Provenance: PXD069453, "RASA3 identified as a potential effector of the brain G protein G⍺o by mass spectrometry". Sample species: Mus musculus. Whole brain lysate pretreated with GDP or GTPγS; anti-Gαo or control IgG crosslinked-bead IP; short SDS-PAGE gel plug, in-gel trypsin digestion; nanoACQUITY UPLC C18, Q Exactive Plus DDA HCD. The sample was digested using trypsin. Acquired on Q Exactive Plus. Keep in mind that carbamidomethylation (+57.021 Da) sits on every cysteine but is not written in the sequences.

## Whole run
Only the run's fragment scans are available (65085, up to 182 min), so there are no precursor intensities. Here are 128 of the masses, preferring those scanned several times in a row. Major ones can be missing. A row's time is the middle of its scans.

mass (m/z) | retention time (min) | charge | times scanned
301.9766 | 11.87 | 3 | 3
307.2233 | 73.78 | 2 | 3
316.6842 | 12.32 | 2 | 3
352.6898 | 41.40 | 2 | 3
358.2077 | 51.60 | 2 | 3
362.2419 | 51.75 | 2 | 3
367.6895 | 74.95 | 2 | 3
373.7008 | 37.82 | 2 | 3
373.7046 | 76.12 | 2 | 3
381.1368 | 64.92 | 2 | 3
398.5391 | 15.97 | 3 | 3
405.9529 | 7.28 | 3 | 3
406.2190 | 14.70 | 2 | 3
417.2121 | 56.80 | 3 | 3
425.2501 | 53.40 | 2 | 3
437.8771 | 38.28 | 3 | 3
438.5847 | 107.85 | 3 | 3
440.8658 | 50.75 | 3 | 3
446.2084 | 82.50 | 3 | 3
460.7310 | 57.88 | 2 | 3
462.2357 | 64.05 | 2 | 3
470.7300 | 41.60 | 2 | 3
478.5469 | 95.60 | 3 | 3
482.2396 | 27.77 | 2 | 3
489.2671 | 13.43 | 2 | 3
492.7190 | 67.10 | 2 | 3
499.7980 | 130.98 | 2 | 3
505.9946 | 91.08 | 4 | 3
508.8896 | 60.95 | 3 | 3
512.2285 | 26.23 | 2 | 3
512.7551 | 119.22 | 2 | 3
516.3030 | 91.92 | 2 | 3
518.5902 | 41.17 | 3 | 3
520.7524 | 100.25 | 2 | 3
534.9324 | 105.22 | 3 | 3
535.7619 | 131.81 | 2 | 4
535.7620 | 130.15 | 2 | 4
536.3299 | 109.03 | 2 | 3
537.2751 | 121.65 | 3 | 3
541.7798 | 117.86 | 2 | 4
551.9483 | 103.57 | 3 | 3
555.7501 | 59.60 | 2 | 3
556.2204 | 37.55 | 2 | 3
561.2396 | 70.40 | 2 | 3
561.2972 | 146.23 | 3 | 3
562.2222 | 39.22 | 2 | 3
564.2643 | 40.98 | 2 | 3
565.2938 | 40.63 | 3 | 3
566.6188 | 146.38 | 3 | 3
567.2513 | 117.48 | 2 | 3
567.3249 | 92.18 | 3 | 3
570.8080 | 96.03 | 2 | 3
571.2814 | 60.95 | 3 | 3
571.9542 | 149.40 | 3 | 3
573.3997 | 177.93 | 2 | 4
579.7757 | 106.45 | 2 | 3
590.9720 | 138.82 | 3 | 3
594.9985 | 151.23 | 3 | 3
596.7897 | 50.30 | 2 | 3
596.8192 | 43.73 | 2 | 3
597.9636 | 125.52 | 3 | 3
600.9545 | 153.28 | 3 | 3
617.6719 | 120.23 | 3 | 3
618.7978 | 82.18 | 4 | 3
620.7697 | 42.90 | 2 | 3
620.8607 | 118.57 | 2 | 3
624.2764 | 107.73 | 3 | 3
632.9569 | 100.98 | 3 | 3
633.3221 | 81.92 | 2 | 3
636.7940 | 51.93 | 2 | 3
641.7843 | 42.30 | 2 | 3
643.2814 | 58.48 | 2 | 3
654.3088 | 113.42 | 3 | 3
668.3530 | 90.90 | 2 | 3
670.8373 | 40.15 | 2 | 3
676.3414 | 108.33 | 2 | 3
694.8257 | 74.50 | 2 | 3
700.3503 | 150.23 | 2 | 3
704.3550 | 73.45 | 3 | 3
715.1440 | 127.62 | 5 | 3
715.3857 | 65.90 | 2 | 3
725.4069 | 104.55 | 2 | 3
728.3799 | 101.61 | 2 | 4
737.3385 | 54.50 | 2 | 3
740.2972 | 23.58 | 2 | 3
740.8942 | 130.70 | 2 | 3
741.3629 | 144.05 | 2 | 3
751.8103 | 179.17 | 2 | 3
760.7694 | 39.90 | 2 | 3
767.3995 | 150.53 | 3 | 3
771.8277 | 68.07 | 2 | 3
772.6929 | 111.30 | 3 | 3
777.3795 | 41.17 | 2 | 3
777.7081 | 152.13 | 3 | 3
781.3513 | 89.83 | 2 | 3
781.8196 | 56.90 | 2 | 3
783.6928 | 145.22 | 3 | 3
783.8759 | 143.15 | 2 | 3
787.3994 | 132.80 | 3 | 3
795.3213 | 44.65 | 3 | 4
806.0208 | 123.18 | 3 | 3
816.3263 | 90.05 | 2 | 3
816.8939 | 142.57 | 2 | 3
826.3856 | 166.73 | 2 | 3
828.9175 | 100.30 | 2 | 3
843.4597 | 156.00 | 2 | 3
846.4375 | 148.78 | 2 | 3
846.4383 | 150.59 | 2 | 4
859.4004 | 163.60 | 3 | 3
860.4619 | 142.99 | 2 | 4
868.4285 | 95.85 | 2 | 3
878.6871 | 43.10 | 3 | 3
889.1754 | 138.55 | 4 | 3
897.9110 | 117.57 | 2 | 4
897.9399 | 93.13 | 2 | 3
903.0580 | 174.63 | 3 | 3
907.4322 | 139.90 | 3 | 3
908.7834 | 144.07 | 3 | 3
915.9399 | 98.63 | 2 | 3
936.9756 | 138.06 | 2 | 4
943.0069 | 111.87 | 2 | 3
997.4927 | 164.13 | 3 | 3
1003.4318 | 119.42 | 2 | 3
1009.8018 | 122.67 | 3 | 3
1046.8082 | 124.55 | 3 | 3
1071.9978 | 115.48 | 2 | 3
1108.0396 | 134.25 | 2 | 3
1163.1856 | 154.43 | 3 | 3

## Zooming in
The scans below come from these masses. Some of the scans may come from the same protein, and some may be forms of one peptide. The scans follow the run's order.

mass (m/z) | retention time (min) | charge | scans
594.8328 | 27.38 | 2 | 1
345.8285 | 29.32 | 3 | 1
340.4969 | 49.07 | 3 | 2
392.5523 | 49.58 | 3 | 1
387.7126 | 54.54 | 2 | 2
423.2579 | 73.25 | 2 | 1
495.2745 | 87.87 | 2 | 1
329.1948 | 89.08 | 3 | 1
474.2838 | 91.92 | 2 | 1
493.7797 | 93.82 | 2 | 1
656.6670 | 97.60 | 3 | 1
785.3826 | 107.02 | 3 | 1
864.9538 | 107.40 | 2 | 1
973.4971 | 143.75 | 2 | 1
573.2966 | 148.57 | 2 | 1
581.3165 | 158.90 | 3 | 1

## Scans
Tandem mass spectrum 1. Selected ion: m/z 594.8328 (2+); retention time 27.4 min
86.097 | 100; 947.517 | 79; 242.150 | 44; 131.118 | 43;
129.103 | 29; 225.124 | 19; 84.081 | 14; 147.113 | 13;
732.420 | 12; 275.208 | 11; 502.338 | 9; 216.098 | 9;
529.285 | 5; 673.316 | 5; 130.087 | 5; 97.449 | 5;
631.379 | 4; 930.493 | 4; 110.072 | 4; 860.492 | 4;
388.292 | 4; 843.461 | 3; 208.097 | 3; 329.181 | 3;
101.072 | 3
Marked peaks: 84.081: imm K-NH3, 86.097: imm L/I, 101.072: imm Q, 129.103: y1-H2O+, 130.087: y1-NH3+, 147.113: y1+, 216.098: int(QS), 225.124: b2-NH3+, 242.150: b2+, 275.208: y2+, 329.181: b3+, 388.292: y3+, 502.338: y4+, 529.285: y9-H2O++, 631.379: y5+, 732.420: y6+, 843.461: y7-NH3+, 860.492: y7+, 930.493: y8-NH3+, 947.517: y8+
Peptide matches:
#1 LQSQTENLKK, 0.99

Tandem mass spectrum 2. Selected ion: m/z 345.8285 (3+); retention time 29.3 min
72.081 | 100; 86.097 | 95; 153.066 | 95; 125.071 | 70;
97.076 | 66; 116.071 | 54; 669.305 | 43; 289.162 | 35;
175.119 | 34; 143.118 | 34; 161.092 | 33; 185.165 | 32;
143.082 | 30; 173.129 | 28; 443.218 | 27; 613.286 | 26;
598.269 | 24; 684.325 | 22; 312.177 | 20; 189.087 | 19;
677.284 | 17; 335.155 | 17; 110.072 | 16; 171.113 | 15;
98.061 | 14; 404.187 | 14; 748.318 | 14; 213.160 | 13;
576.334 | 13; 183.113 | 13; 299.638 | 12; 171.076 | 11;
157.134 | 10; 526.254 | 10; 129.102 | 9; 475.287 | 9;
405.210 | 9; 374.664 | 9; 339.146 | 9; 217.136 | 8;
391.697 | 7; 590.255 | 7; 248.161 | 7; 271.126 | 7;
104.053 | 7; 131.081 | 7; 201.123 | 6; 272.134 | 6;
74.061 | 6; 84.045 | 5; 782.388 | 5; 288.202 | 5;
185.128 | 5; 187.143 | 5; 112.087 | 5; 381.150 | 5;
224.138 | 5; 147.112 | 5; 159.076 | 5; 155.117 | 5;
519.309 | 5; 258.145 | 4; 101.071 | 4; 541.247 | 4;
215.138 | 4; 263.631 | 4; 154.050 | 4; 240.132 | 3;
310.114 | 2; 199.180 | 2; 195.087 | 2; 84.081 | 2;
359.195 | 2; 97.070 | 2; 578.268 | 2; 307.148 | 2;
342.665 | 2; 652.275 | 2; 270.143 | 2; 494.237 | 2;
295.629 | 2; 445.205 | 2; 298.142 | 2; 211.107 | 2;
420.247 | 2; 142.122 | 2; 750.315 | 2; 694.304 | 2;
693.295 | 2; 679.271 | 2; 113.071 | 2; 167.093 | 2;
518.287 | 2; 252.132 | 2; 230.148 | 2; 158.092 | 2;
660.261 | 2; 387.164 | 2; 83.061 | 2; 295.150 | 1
Marked peaks: 72.081: imm V, 74.061: imm T, 104.053: imm M, 110.072: imm H, 112.087: imm R-NH3, 158.092: y1-NH3+, 161.092: a2+, 171.076: b2-H2O+, 175.119: y1+, 189.087: b2+, 240.132: int(VAS-H2O), 258.145: int(VAS), 263.631: y4-CH4SO++, 270.143: b3-H2O+, 295.150: y2-NH3+, 295.629: y4++, 307.148: y5-CH4SO++, 312.177: y2+, 339.146: y5++, 342.665: y6-CH4SO++, 359.195: b4+, 374.664: y6++, 443.218: y3+, 526.254: y4-CH4SO+, 590.255: y4+, 613.286: y5-CH4SO+, 660.261: y5-NH3+, 677.284: y5+, 684.325: y6-CH4SO+, 748.318: y6+
Peptide matches:
#1 STVASM(ox)MHR, 0.95
From: Calcium/calmodulin-dependent protein kinase type II subunit beta (Camk2b, P28652) (or a close relative)

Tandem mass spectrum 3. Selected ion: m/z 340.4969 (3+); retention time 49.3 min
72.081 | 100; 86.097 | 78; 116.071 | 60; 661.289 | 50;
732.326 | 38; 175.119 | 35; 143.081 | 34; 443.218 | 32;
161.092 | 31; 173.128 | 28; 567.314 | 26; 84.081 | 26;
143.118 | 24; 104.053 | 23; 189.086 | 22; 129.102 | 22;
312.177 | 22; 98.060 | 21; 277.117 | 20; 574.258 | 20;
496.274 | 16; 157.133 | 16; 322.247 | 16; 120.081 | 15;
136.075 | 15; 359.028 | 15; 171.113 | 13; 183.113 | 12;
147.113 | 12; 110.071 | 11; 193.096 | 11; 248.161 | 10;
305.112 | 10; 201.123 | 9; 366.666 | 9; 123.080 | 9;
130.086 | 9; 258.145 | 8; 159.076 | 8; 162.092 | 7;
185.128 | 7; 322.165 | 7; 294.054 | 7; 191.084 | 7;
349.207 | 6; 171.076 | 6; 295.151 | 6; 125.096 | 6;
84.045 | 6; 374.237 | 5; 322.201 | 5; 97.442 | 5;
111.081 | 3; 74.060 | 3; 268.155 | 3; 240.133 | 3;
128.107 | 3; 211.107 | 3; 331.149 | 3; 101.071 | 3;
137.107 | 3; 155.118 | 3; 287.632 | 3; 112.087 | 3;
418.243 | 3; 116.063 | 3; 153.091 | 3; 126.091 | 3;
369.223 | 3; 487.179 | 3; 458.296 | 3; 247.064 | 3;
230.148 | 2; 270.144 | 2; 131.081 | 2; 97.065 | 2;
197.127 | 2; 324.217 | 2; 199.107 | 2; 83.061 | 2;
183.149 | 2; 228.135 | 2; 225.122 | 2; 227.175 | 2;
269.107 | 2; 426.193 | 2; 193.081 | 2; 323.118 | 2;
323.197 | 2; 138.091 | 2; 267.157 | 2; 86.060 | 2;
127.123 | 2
Compared with scan 2, this peptide measures about 15.99 Da lighter. Recurring here: scan 2's b2+, y1+, y2+ and y3+. Shifted by that mass, divided by the ion's charge: that scan's y4+ to 574.258, y4++ to 287.632, y5+ to 661.289, y5++ to 331.149, y6+ to 732.326.
Marked peaks: 72.081: imm V, 74.060: imm T, 104.053: imm M, 110.071: imm H, 112.087: imm R-NH3, 161.092: a2+, 171.076: b2-H2O+, 175.119: y1+, 189.086: b2+, 240.133: int(VAS-H2O), 258.145: int(VAS), 270.144: b3-H2O+, 287.632: y4++, 295.151: y2-NH3+, 312.177: y2+, 331.149: y5++, 366.666: y6++, 426.193: y3-NH3+, 443.218: y3+, 487.179: int(SMMH), 574.258: y4+, 661.289: y5+, 732.326: y6+
Peptide matches:
#1 STVASMMHR, 0.99
From: Calcium/calmodulin-dependent protein kinase type II subunit beta (Camk2b, P28652) (or a close relative)

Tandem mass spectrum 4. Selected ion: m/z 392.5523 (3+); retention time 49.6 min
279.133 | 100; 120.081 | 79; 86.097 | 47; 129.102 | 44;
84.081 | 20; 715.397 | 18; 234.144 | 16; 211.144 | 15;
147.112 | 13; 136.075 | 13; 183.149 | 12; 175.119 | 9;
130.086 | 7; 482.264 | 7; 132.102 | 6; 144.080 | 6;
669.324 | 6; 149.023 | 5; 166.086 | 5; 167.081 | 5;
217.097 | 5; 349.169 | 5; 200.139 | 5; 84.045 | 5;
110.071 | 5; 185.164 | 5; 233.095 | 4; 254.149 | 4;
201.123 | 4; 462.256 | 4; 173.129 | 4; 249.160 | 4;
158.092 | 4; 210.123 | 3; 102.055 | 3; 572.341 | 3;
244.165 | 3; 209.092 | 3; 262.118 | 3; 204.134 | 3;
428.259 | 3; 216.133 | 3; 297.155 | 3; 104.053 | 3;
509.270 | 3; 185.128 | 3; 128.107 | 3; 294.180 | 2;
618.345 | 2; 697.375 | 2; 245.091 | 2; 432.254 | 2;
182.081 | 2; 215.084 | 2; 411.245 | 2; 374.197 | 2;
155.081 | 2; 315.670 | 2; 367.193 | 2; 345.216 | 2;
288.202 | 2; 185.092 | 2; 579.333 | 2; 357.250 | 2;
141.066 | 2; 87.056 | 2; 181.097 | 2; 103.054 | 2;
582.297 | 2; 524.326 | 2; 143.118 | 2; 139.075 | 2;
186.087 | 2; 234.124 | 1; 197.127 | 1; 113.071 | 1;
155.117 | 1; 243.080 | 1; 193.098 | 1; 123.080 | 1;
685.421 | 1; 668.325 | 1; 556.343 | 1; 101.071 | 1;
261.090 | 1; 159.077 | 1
Marked peaks: 84.081: imm K-NH3, 86.097: imm L/I, 87.056: imm N, 120.081: imm F, 129.102: y1-H2O+, 130.086: y1-NH3+, 147.112: y1+, 166.086: y3-H2O++, 216.133: y2-H2O+, 234.124: a2+, 234.144: y2+, 245.091: b2-NH3+, 254.149: int(PGV), 262.118: b2+, 349.169: y3+, 462.256: y4+, 618.345: y6+, 715.397: y7+
Peptide matches:
#1 FNAKPGVIDSK, 0.99
From: Disks large homolog 2 (Dlg2, Q91XM9)

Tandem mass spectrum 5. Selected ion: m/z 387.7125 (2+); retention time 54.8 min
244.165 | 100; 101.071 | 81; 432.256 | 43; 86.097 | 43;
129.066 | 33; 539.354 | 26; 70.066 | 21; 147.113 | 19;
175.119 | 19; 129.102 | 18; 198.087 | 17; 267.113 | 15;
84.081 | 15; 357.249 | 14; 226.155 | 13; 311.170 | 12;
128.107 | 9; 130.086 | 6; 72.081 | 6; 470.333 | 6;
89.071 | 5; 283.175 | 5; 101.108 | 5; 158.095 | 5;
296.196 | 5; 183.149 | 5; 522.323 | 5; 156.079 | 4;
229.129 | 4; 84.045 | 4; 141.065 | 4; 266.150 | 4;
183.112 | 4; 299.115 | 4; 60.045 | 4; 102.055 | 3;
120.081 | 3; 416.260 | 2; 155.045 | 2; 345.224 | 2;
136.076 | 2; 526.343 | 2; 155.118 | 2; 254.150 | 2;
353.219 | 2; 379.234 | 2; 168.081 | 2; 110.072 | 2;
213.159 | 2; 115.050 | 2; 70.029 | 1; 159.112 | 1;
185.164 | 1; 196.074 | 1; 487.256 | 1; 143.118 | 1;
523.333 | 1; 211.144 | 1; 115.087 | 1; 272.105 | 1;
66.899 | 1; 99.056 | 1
Marked peaks: no ion series assigned
Peptide matches: no confident match

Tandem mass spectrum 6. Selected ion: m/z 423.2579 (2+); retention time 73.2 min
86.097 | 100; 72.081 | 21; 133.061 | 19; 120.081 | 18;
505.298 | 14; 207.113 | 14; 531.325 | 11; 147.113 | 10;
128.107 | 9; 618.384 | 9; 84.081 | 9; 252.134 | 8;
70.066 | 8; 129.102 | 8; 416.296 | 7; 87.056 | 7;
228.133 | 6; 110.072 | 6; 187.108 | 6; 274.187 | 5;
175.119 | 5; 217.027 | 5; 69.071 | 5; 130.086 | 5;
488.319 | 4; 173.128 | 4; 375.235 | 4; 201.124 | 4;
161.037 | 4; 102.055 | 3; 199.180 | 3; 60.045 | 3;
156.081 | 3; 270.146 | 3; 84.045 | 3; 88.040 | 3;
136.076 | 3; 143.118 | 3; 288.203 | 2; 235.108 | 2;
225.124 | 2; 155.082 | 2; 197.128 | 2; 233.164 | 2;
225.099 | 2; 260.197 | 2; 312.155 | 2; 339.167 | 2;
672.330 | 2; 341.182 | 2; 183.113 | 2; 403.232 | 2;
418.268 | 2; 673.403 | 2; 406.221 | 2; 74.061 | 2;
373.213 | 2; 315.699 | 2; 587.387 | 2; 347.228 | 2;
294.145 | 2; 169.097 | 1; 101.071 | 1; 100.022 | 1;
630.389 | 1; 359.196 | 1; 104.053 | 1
Marked peaks: 60.045: imm S, 84.081: imm K-NH3, 86.097: imm L/I, 87.056: a2+, 129.102: y1-H2O+, 130.086: y1-NH3+, 147.113: y1+, 201.124: y4-NH3++, 228.133: b3+, 260.197: y2+, 347.228: y3+, 418.268: y4+, 505.298: y5+, 618.384: y6+
Peptide matches:
#1 GGLISASIK, 0.99
From: Calpain-5 (Capn5, O08688)

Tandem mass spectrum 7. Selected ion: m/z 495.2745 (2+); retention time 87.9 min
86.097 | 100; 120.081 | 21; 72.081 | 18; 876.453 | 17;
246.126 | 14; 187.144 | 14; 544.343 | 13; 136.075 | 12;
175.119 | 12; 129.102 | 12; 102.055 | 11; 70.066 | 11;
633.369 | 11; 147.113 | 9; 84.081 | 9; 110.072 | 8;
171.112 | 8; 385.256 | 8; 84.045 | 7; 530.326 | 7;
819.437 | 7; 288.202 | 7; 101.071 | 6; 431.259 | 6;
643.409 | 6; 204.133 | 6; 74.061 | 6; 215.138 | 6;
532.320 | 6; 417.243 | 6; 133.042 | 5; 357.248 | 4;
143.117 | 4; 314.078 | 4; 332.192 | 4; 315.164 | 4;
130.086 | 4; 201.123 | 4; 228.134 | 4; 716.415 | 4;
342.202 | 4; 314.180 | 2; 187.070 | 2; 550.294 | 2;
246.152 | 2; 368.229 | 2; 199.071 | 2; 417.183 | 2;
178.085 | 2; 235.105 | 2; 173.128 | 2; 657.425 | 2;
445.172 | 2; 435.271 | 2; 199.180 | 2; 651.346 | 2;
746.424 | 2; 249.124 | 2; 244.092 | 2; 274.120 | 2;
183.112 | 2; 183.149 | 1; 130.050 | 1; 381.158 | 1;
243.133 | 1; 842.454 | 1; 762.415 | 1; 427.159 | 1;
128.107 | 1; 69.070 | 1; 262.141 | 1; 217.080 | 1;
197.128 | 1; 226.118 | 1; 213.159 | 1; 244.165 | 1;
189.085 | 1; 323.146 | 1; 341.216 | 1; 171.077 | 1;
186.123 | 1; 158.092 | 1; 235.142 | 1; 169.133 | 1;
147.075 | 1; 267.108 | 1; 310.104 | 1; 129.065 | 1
Marked peaks: 70.066: imm P, 74.061: imm T, 84.045: imm E-H2O, 86.097: imm L/I, 102.055: imm E, 120.081: imm F, 143.117: a2+, 158.092: y1-NH3+, 171.112: b2+, 175.119: y1+, 187.070: int(GE), 228.134: b3+, 244.092: int(GGE), 249.124: int(TF), 288.202: y2+, 368.229: y3-NH3+, 385.256: y3+, 532.320: y4+, 633.369: y5+, 762.415: y6+, 819.437: y7+, 876.453: y8+
Peptide matches:
#1 LGGETFPLR, 0.99
From: TRPM8 channel-associated factor 1 (Tcaf1, Q8BNE1)

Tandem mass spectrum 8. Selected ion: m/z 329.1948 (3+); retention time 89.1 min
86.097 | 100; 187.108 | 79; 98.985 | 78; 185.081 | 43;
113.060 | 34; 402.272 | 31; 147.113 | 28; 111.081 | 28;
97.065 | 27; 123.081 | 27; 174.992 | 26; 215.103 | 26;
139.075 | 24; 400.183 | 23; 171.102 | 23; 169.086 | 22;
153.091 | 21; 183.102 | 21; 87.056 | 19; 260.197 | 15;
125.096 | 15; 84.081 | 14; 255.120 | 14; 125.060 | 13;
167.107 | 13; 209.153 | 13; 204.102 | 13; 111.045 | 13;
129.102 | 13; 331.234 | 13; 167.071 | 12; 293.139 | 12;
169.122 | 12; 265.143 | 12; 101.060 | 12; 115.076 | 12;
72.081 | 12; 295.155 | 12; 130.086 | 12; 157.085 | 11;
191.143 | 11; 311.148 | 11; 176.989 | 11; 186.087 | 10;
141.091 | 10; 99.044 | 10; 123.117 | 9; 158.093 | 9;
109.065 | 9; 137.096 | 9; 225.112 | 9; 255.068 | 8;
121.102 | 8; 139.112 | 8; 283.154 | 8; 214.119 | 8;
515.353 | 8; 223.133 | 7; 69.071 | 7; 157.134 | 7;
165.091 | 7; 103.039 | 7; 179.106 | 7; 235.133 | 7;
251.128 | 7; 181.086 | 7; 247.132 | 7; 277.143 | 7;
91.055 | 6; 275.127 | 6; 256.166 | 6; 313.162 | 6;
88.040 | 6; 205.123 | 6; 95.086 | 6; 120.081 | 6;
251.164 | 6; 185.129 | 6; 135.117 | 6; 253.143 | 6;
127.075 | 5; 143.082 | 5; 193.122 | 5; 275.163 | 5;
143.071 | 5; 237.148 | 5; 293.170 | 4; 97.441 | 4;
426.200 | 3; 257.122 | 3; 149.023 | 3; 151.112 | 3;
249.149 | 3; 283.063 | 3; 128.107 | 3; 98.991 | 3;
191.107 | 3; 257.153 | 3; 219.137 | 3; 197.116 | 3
Marked peaks: 72.081: imm V, 84.081: imm K-NH3, 86.097: imm L/I, 87.056: imm N, 88.040: a1+, 129.102: y1-H2O+, 130.086: y1-NH3+, 147.113: y1+, 187.108: a2+, 215.103: b2+, 256.166: int(AAI), 257.122: int(NAA), 260.197: y2+, 331.234: y3+, 400.183: b4+, 402.272: y4+, 515.353: y5+
Peptide matches:
#1 DVNAAIAAIK, 0.99
From: Tubulin alpha-4A chain (Tuba4a, P68368)

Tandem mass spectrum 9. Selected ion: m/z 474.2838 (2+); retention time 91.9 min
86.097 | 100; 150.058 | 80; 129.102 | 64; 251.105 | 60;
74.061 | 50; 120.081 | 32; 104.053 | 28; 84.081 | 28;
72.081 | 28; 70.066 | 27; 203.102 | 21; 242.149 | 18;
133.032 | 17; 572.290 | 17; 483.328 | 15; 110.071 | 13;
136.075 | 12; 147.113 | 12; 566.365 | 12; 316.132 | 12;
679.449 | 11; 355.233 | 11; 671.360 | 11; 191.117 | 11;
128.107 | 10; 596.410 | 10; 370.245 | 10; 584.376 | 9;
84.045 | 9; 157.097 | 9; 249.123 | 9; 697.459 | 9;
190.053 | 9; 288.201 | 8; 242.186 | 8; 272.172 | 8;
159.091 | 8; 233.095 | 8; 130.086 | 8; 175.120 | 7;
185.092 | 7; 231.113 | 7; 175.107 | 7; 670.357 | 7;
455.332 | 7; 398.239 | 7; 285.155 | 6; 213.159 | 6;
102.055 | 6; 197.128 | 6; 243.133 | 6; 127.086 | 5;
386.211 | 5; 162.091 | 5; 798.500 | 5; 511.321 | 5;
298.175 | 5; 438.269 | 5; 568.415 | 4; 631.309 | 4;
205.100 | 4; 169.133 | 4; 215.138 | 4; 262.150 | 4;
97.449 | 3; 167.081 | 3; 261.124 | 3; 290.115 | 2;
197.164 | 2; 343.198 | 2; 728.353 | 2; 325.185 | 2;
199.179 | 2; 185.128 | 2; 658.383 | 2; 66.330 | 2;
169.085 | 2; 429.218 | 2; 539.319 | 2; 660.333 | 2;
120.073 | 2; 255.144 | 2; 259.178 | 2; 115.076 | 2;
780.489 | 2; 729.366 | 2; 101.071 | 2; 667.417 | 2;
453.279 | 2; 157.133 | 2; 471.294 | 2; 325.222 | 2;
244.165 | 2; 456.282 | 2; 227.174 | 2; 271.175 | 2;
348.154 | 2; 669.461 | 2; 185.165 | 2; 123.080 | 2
Marked peaks: 74.061: imm T, 84.081: imm K-NH3, 86.097: imm L/I, 104.053: imm M, 150.058: y1+, 233.095: y2-H2O+, 242.149: int(GAI), 242.186: b2+, 251.105: y2+, 355.233: int(GAIL), 370.245: b4+, 455.332: a5+, 483.328: b5+, 568.415: a6+, 596.410: b6+, 669.461: a7+, 679.449: b7-H2O+, 697.459: b7+, 780.489: b8-H2O+, 798.500: b8+
Peptide matches:
#1 LKGAILTTM, 0.99
From: Calcium/calmodulin-dependent protein kinase type II subunit beta (Camk2b, P28652) (or a close relative)

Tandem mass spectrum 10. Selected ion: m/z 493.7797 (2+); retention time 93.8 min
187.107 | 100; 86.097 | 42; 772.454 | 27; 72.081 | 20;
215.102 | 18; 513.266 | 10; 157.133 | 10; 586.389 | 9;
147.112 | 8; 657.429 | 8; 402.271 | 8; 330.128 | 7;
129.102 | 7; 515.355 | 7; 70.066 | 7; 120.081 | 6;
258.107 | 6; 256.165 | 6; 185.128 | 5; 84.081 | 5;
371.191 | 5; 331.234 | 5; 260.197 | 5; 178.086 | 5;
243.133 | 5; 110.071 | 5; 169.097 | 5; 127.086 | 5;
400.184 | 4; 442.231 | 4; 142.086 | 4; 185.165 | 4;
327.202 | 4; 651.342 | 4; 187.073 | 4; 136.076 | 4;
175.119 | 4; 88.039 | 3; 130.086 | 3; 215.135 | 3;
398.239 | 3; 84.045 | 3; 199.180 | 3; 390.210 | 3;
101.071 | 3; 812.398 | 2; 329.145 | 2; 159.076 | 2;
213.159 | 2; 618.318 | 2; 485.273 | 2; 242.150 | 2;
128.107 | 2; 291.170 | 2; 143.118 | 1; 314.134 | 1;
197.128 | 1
Relative to scan 8, this peptide measures about 0.98 Da heavier. Recurring here: that scan's b2+, y1+, y2+, y3+, y4+ and y5+.
Marked peaks: 72.081: imm V, 84.081: imm K-NH3, 86.097: imm L/I, 88.039: a1+, 129.102: y1-H2O+, 130.086: y1-NH3+, 147.112: y1+, 157.133: int(AI-CO), 159.076: int(N(deam)A-CO), 185.128: int(AI), 187.073: int(N(deam)A), 187.107: a2+, 215.102: b2+, 256.165: int(AAI), 258.107: int(N(deam)AA), 260.197: y2+, 327.202: int(AAIA), 330.128: b3+, 331.234: y3+, 371.191: int(N(deam)AAI), 402.271: y4+, 515.355: y5+, 586.389: y6+, 657.429: y7+, 772.454: y8+
Peptide matches:
#1 DVN(deam)AAIAAIK, 0.99
From: Tubulin alpha-4A chain (Tuba4a, P68368)

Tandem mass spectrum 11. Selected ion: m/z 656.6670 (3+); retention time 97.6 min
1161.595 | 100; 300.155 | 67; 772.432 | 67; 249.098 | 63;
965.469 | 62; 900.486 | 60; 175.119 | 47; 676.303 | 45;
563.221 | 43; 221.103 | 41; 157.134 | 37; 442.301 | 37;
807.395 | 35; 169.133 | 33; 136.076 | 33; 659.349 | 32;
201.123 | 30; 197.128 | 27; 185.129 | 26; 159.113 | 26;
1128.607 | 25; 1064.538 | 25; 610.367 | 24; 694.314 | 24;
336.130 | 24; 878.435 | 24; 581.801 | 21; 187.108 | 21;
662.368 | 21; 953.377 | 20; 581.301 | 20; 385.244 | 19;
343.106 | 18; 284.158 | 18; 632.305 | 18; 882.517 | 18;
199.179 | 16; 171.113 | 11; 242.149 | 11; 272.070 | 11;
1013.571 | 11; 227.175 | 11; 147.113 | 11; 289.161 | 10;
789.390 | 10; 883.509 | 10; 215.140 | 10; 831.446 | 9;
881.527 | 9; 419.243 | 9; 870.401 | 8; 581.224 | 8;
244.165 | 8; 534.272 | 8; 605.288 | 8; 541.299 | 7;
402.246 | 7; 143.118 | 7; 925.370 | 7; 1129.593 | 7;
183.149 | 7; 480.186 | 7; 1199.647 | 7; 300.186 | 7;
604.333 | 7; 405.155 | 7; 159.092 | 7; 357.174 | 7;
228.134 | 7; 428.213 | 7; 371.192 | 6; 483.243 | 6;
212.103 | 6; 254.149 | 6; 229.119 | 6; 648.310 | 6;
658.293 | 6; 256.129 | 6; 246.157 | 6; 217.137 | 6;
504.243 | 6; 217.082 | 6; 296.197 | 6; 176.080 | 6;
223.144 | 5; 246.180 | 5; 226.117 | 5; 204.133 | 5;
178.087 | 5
Marked peaks: 175.119: y1+, 221.103: a2+, 249.098: b2+, 284.158: int(PVS), 336.130: b3+, 371.192: int(PVSS), 385.244: int(GTLL), 405.155: b4-H2O+, 419.243: y3+, 480.186: b5+, 483.243: y8++, 534.272: y4+, 563.221: b6-H2O+, 581.224: b6+, 581.301: y10++, 581.801: y10++ isotope, 662.368: y5+, 676.303: b7-H2O+, 694.314: b7+, 789.390: b8-H2O+, 807.395: b8+, 878.435: y7+, 965.469: y8+, 1064.538: y9+, 1161.595: y10+
Peptide matches:
#1 (pyro)-QHSSGTLLPVSSEKDMIR, 0.99
From: Exocyst complex component 1 (Exoc1, Q8R3S6)

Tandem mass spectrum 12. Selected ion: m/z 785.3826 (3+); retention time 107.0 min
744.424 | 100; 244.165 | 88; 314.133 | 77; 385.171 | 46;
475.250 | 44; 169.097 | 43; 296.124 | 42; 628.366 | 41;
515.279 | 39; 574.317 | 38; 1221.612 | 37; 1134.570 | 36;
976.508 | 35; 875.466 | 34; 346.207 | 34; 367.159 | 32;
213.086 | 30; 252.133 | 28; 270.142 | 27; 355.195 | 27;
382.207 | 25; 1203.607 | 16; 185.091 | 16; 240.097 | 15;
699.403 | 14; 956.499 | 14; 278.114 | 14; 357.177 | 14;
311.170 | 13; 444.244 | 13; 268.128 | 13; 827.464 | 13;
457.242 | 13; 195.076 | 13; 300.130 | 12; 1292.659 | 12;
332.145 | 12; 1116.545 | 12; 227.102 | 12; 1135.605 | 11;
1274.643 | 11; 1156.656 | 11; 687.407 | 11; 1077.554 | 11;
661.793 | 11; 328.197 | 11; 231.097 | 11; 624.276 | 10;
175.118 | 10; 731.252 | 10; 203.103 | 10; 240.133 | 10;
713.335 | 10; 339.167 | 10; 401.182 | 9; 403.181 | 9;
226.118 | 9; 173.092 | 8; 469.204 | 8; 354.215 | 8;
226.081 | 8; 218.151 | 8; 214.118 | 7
Marked peaks: 169.097: int(AP), 173.092: int(TA), 203.103: a2+, 213.086: b2-H2O+, 218.151: y2+, 231.097: b2+, 240.133: int(APA), 314.133: b3-H2O+, 328.197: y3-H2O+, 332.145: b3+, 339.167: int(VEQ-H2O), 346.207: y3+, 357.177: int(VEQ), 385.171: b4-H2O+, 401.182: int(PATM), 403.181: b4+, 457.242: y4-H2O+, 475.250: y4+, 574.317: y5+, 687.407: y6+, 744.424: y7+, 875.466: y8+, 976.508: y9+, 1077.554: y10+, 1134.570: y11+, 1203.607: y12-H2O+, 1221.612: y12+, 1274.643: y13-H2O+, 1292.659: y13+
Peptide matches:
#1 Q(deam)TTAPATMSTAASGTTMGLVEQAK, 0.98
From: Calcium/calmodulin-dependent protein kinase type II subunit beta (Camk2b, P28652)

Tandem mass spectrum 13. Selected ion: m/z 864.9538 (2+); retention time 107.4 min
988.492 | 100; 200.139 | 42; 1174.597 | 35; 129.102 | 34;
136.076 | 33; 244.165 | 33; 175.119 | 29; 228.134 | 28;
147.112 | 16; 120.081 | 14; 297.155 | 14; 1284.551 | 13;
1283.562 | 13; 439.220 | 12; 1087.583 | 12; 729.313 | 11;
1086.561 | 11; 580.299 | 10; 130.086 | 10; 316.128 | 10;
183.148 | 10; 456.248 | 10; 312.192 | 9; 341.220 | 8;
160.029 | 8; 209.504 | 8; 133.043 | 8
Marked peaks: 129.102: y1-H2O+, 130.086: y1-NH3+, 147.112: y1+, 200.139: a2+, 228.134: b2+, 341.220: b3+, 439.220: b4-NH3+, 456.248: b4+, 988.492: y10+, 1087.583: y11+, 1174.597: y12+
Peptide matches:
#1 QVIDVSVPESAASADLK, 0.90
From: TRPM8 channel-associated factor 1 (Tcaf1, Q8BNE1)

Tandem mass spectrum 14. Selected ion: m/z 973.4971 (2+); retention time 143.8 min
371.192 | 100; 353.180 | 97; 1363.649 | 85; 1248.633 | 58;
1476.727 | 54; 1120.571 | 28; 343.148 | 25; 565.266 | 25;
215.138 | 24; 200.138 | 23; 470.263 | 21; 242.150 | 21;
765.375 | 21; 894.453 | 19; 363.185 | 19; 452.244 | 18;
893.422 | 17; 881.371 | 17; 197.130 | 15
Marked peaks: 215.138: a2+, 242.150: int(LQ), 353.180: b3-H2O+, 363.185: y3+, 371.192: b3+, 452.244: b4-H2O+, 470.263: b4+, 565.266: y5+, 765.375: y7+, 893.422: y8+, 1120.571: y10+, 1248.633: y12+, 1363.649: y13+, 1476.727: y14+
Peptide matches:
#1 ELQVLDGANIQSIMASEK, 0.99
From: Exocyst complex component 1 (Exoc1, Q8R3S6)

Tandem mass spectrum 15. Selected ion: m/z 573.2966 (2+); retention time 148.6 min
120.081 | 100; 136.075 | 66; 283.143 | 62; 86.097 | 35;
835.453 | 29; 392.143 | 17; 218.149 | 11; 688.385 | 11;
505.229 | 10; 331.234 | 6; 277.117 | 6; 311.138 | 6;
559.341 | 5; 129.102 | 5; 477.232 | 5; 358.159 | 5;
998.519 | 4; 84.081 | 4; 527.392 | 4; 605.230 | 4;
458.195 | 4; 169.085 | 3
Marked peaks: 84.081: imm K-NH3, 86.097: imm L/I, 120.081: imm F, 129.102: y1-H2O+, 136.075: imm Y, 218.149: y2+, 277.117: int(FE), 283.143: a2+, 311.138: b2+, 331.234: y3+, 358.159: int(EN(deam)L), 392.143: int(FEN(deam)), 505.229: int(FEN(deam)L), 559.341: y5+, 688.385: y6+, 835.453: y7+, 998.519: y8+
Peptide matches:
#1 FYFEN(deam)LLAK, 0.95
From: Calcium/calmodulin-dependent protein kinase type II subunit beta (Camk2b, P28652)

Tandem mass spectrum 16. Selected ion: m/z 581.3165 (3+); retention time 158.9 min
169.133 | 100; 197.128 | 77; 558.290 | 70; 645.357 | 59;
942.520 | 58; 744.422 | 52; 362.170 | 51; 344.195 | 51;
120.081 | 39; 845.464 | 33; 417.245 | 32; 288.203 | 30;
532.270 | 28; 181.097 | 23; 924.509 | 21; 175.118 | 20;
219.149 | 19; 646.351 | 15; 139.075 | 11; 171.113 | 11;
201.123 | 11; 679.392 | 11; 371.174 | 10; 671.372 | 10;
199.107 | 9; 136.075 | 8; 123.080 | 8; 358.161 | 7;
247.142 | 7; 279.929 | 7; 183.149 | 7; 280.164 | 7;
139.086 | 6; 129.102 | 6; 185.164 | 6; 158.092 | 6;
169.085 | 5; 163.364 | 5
Marked peaks: 120.081: imm F, 158.092: y1-NH3+, 169.133: a2+, 171.113: int(PT-CO), 175.118: y1+, 181.097: int(PT-H2O), 197.128: b2+, 199.107: int(PT), 201.123: int(TV), 219.149: int(VF-CO), 247.142: int(VF), 288.203: y2+, 344.195: b3+, 358.161: int(DLE), 362.170: int(FVD), 417.245: y3+, 532.270: y4+, 558.290: b5+, 645.357: y5+, 671.372: b6+, 744.422: y6+, 845.464: y7+, 924.509: y8-H2O+, 942.520: y8+
Peptide matches:
#1 (+26)-AVFVDLEPTVIDEIR, 0.90
From: Tubulin alpha-4A chain (Tuba4a, P68368)

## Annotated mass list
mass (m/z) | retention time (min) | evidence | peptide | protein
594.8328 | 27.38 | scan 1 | LQSQTENLKK | -
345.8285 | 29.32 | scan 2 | STVASM(ox)MHR | Camk2b (or a close relative)
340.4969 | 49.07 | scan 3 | STVASMMHR | Camk2b (or a close relative)
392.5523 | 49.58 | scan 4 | FNAKPGVIDSK | Dlg2
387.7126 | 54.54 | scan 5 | no label | -
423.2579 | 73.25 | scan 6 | GGLISASIK | Capn5
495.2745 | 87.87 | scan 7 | LGGETFPLR | Tcaf1
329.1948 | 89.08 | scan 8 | DVNAAIAAIK | Tuba4a
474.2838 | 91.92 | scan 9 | LKGAILTTM | Camk2b (or a close relative)
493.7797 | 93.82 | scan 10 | DVN(deam)AAIAAIK | Tuba4a
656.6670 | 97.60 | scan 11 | (pyro)-QHSSGTLLPVSSEKDMIR | Exoc1
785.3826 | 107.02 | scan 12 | Q(deam)TTAPATMSTAASGTTMGLVEQAK | Camk2b
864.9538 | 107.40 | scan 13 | QVIDVSVPESAASADLK | Tcaf1
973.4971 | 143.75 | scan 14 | ELQVLDGANIQSIMASEK | Exoc1
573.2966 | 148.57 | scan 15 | FYFEN(deam)LLAK | Camk2b
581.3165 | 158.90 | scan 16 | (+26)-AVFVDLEPTVIDEIR | Tuba4a

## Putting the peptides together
- Scans 2, 3, 9, 12 and 15: 4 peptides of Calcium/calmodulin-dependent protein kinase type II subunit beta (Camk2b, P28652). These scans cover residues 276-284, 300-308, 319-342 and 461-469 of its 542 residues. 2 of the peptides could also come from a close relative.
- Scans 7 and 13: 2 peptides of TRPM8 channel-associated factor 1 (Tcaf1, Q8BNE1). These scans cover residues 555-571 and 701-709 of its 924 residues.
- Scans 8, 10 and 16: 2 peptides of Tubulin alpha-4A chain (Tuba4a, P68368). These scans cover residues 65-79 and 327-336 of its 448 residues.
- Scans 11 and 14: 2 peptides of Exocyst complex component 1 (Exoc1, Q8R3S6). These scans cover residues 195-212 and 563-580 of its 894 residues.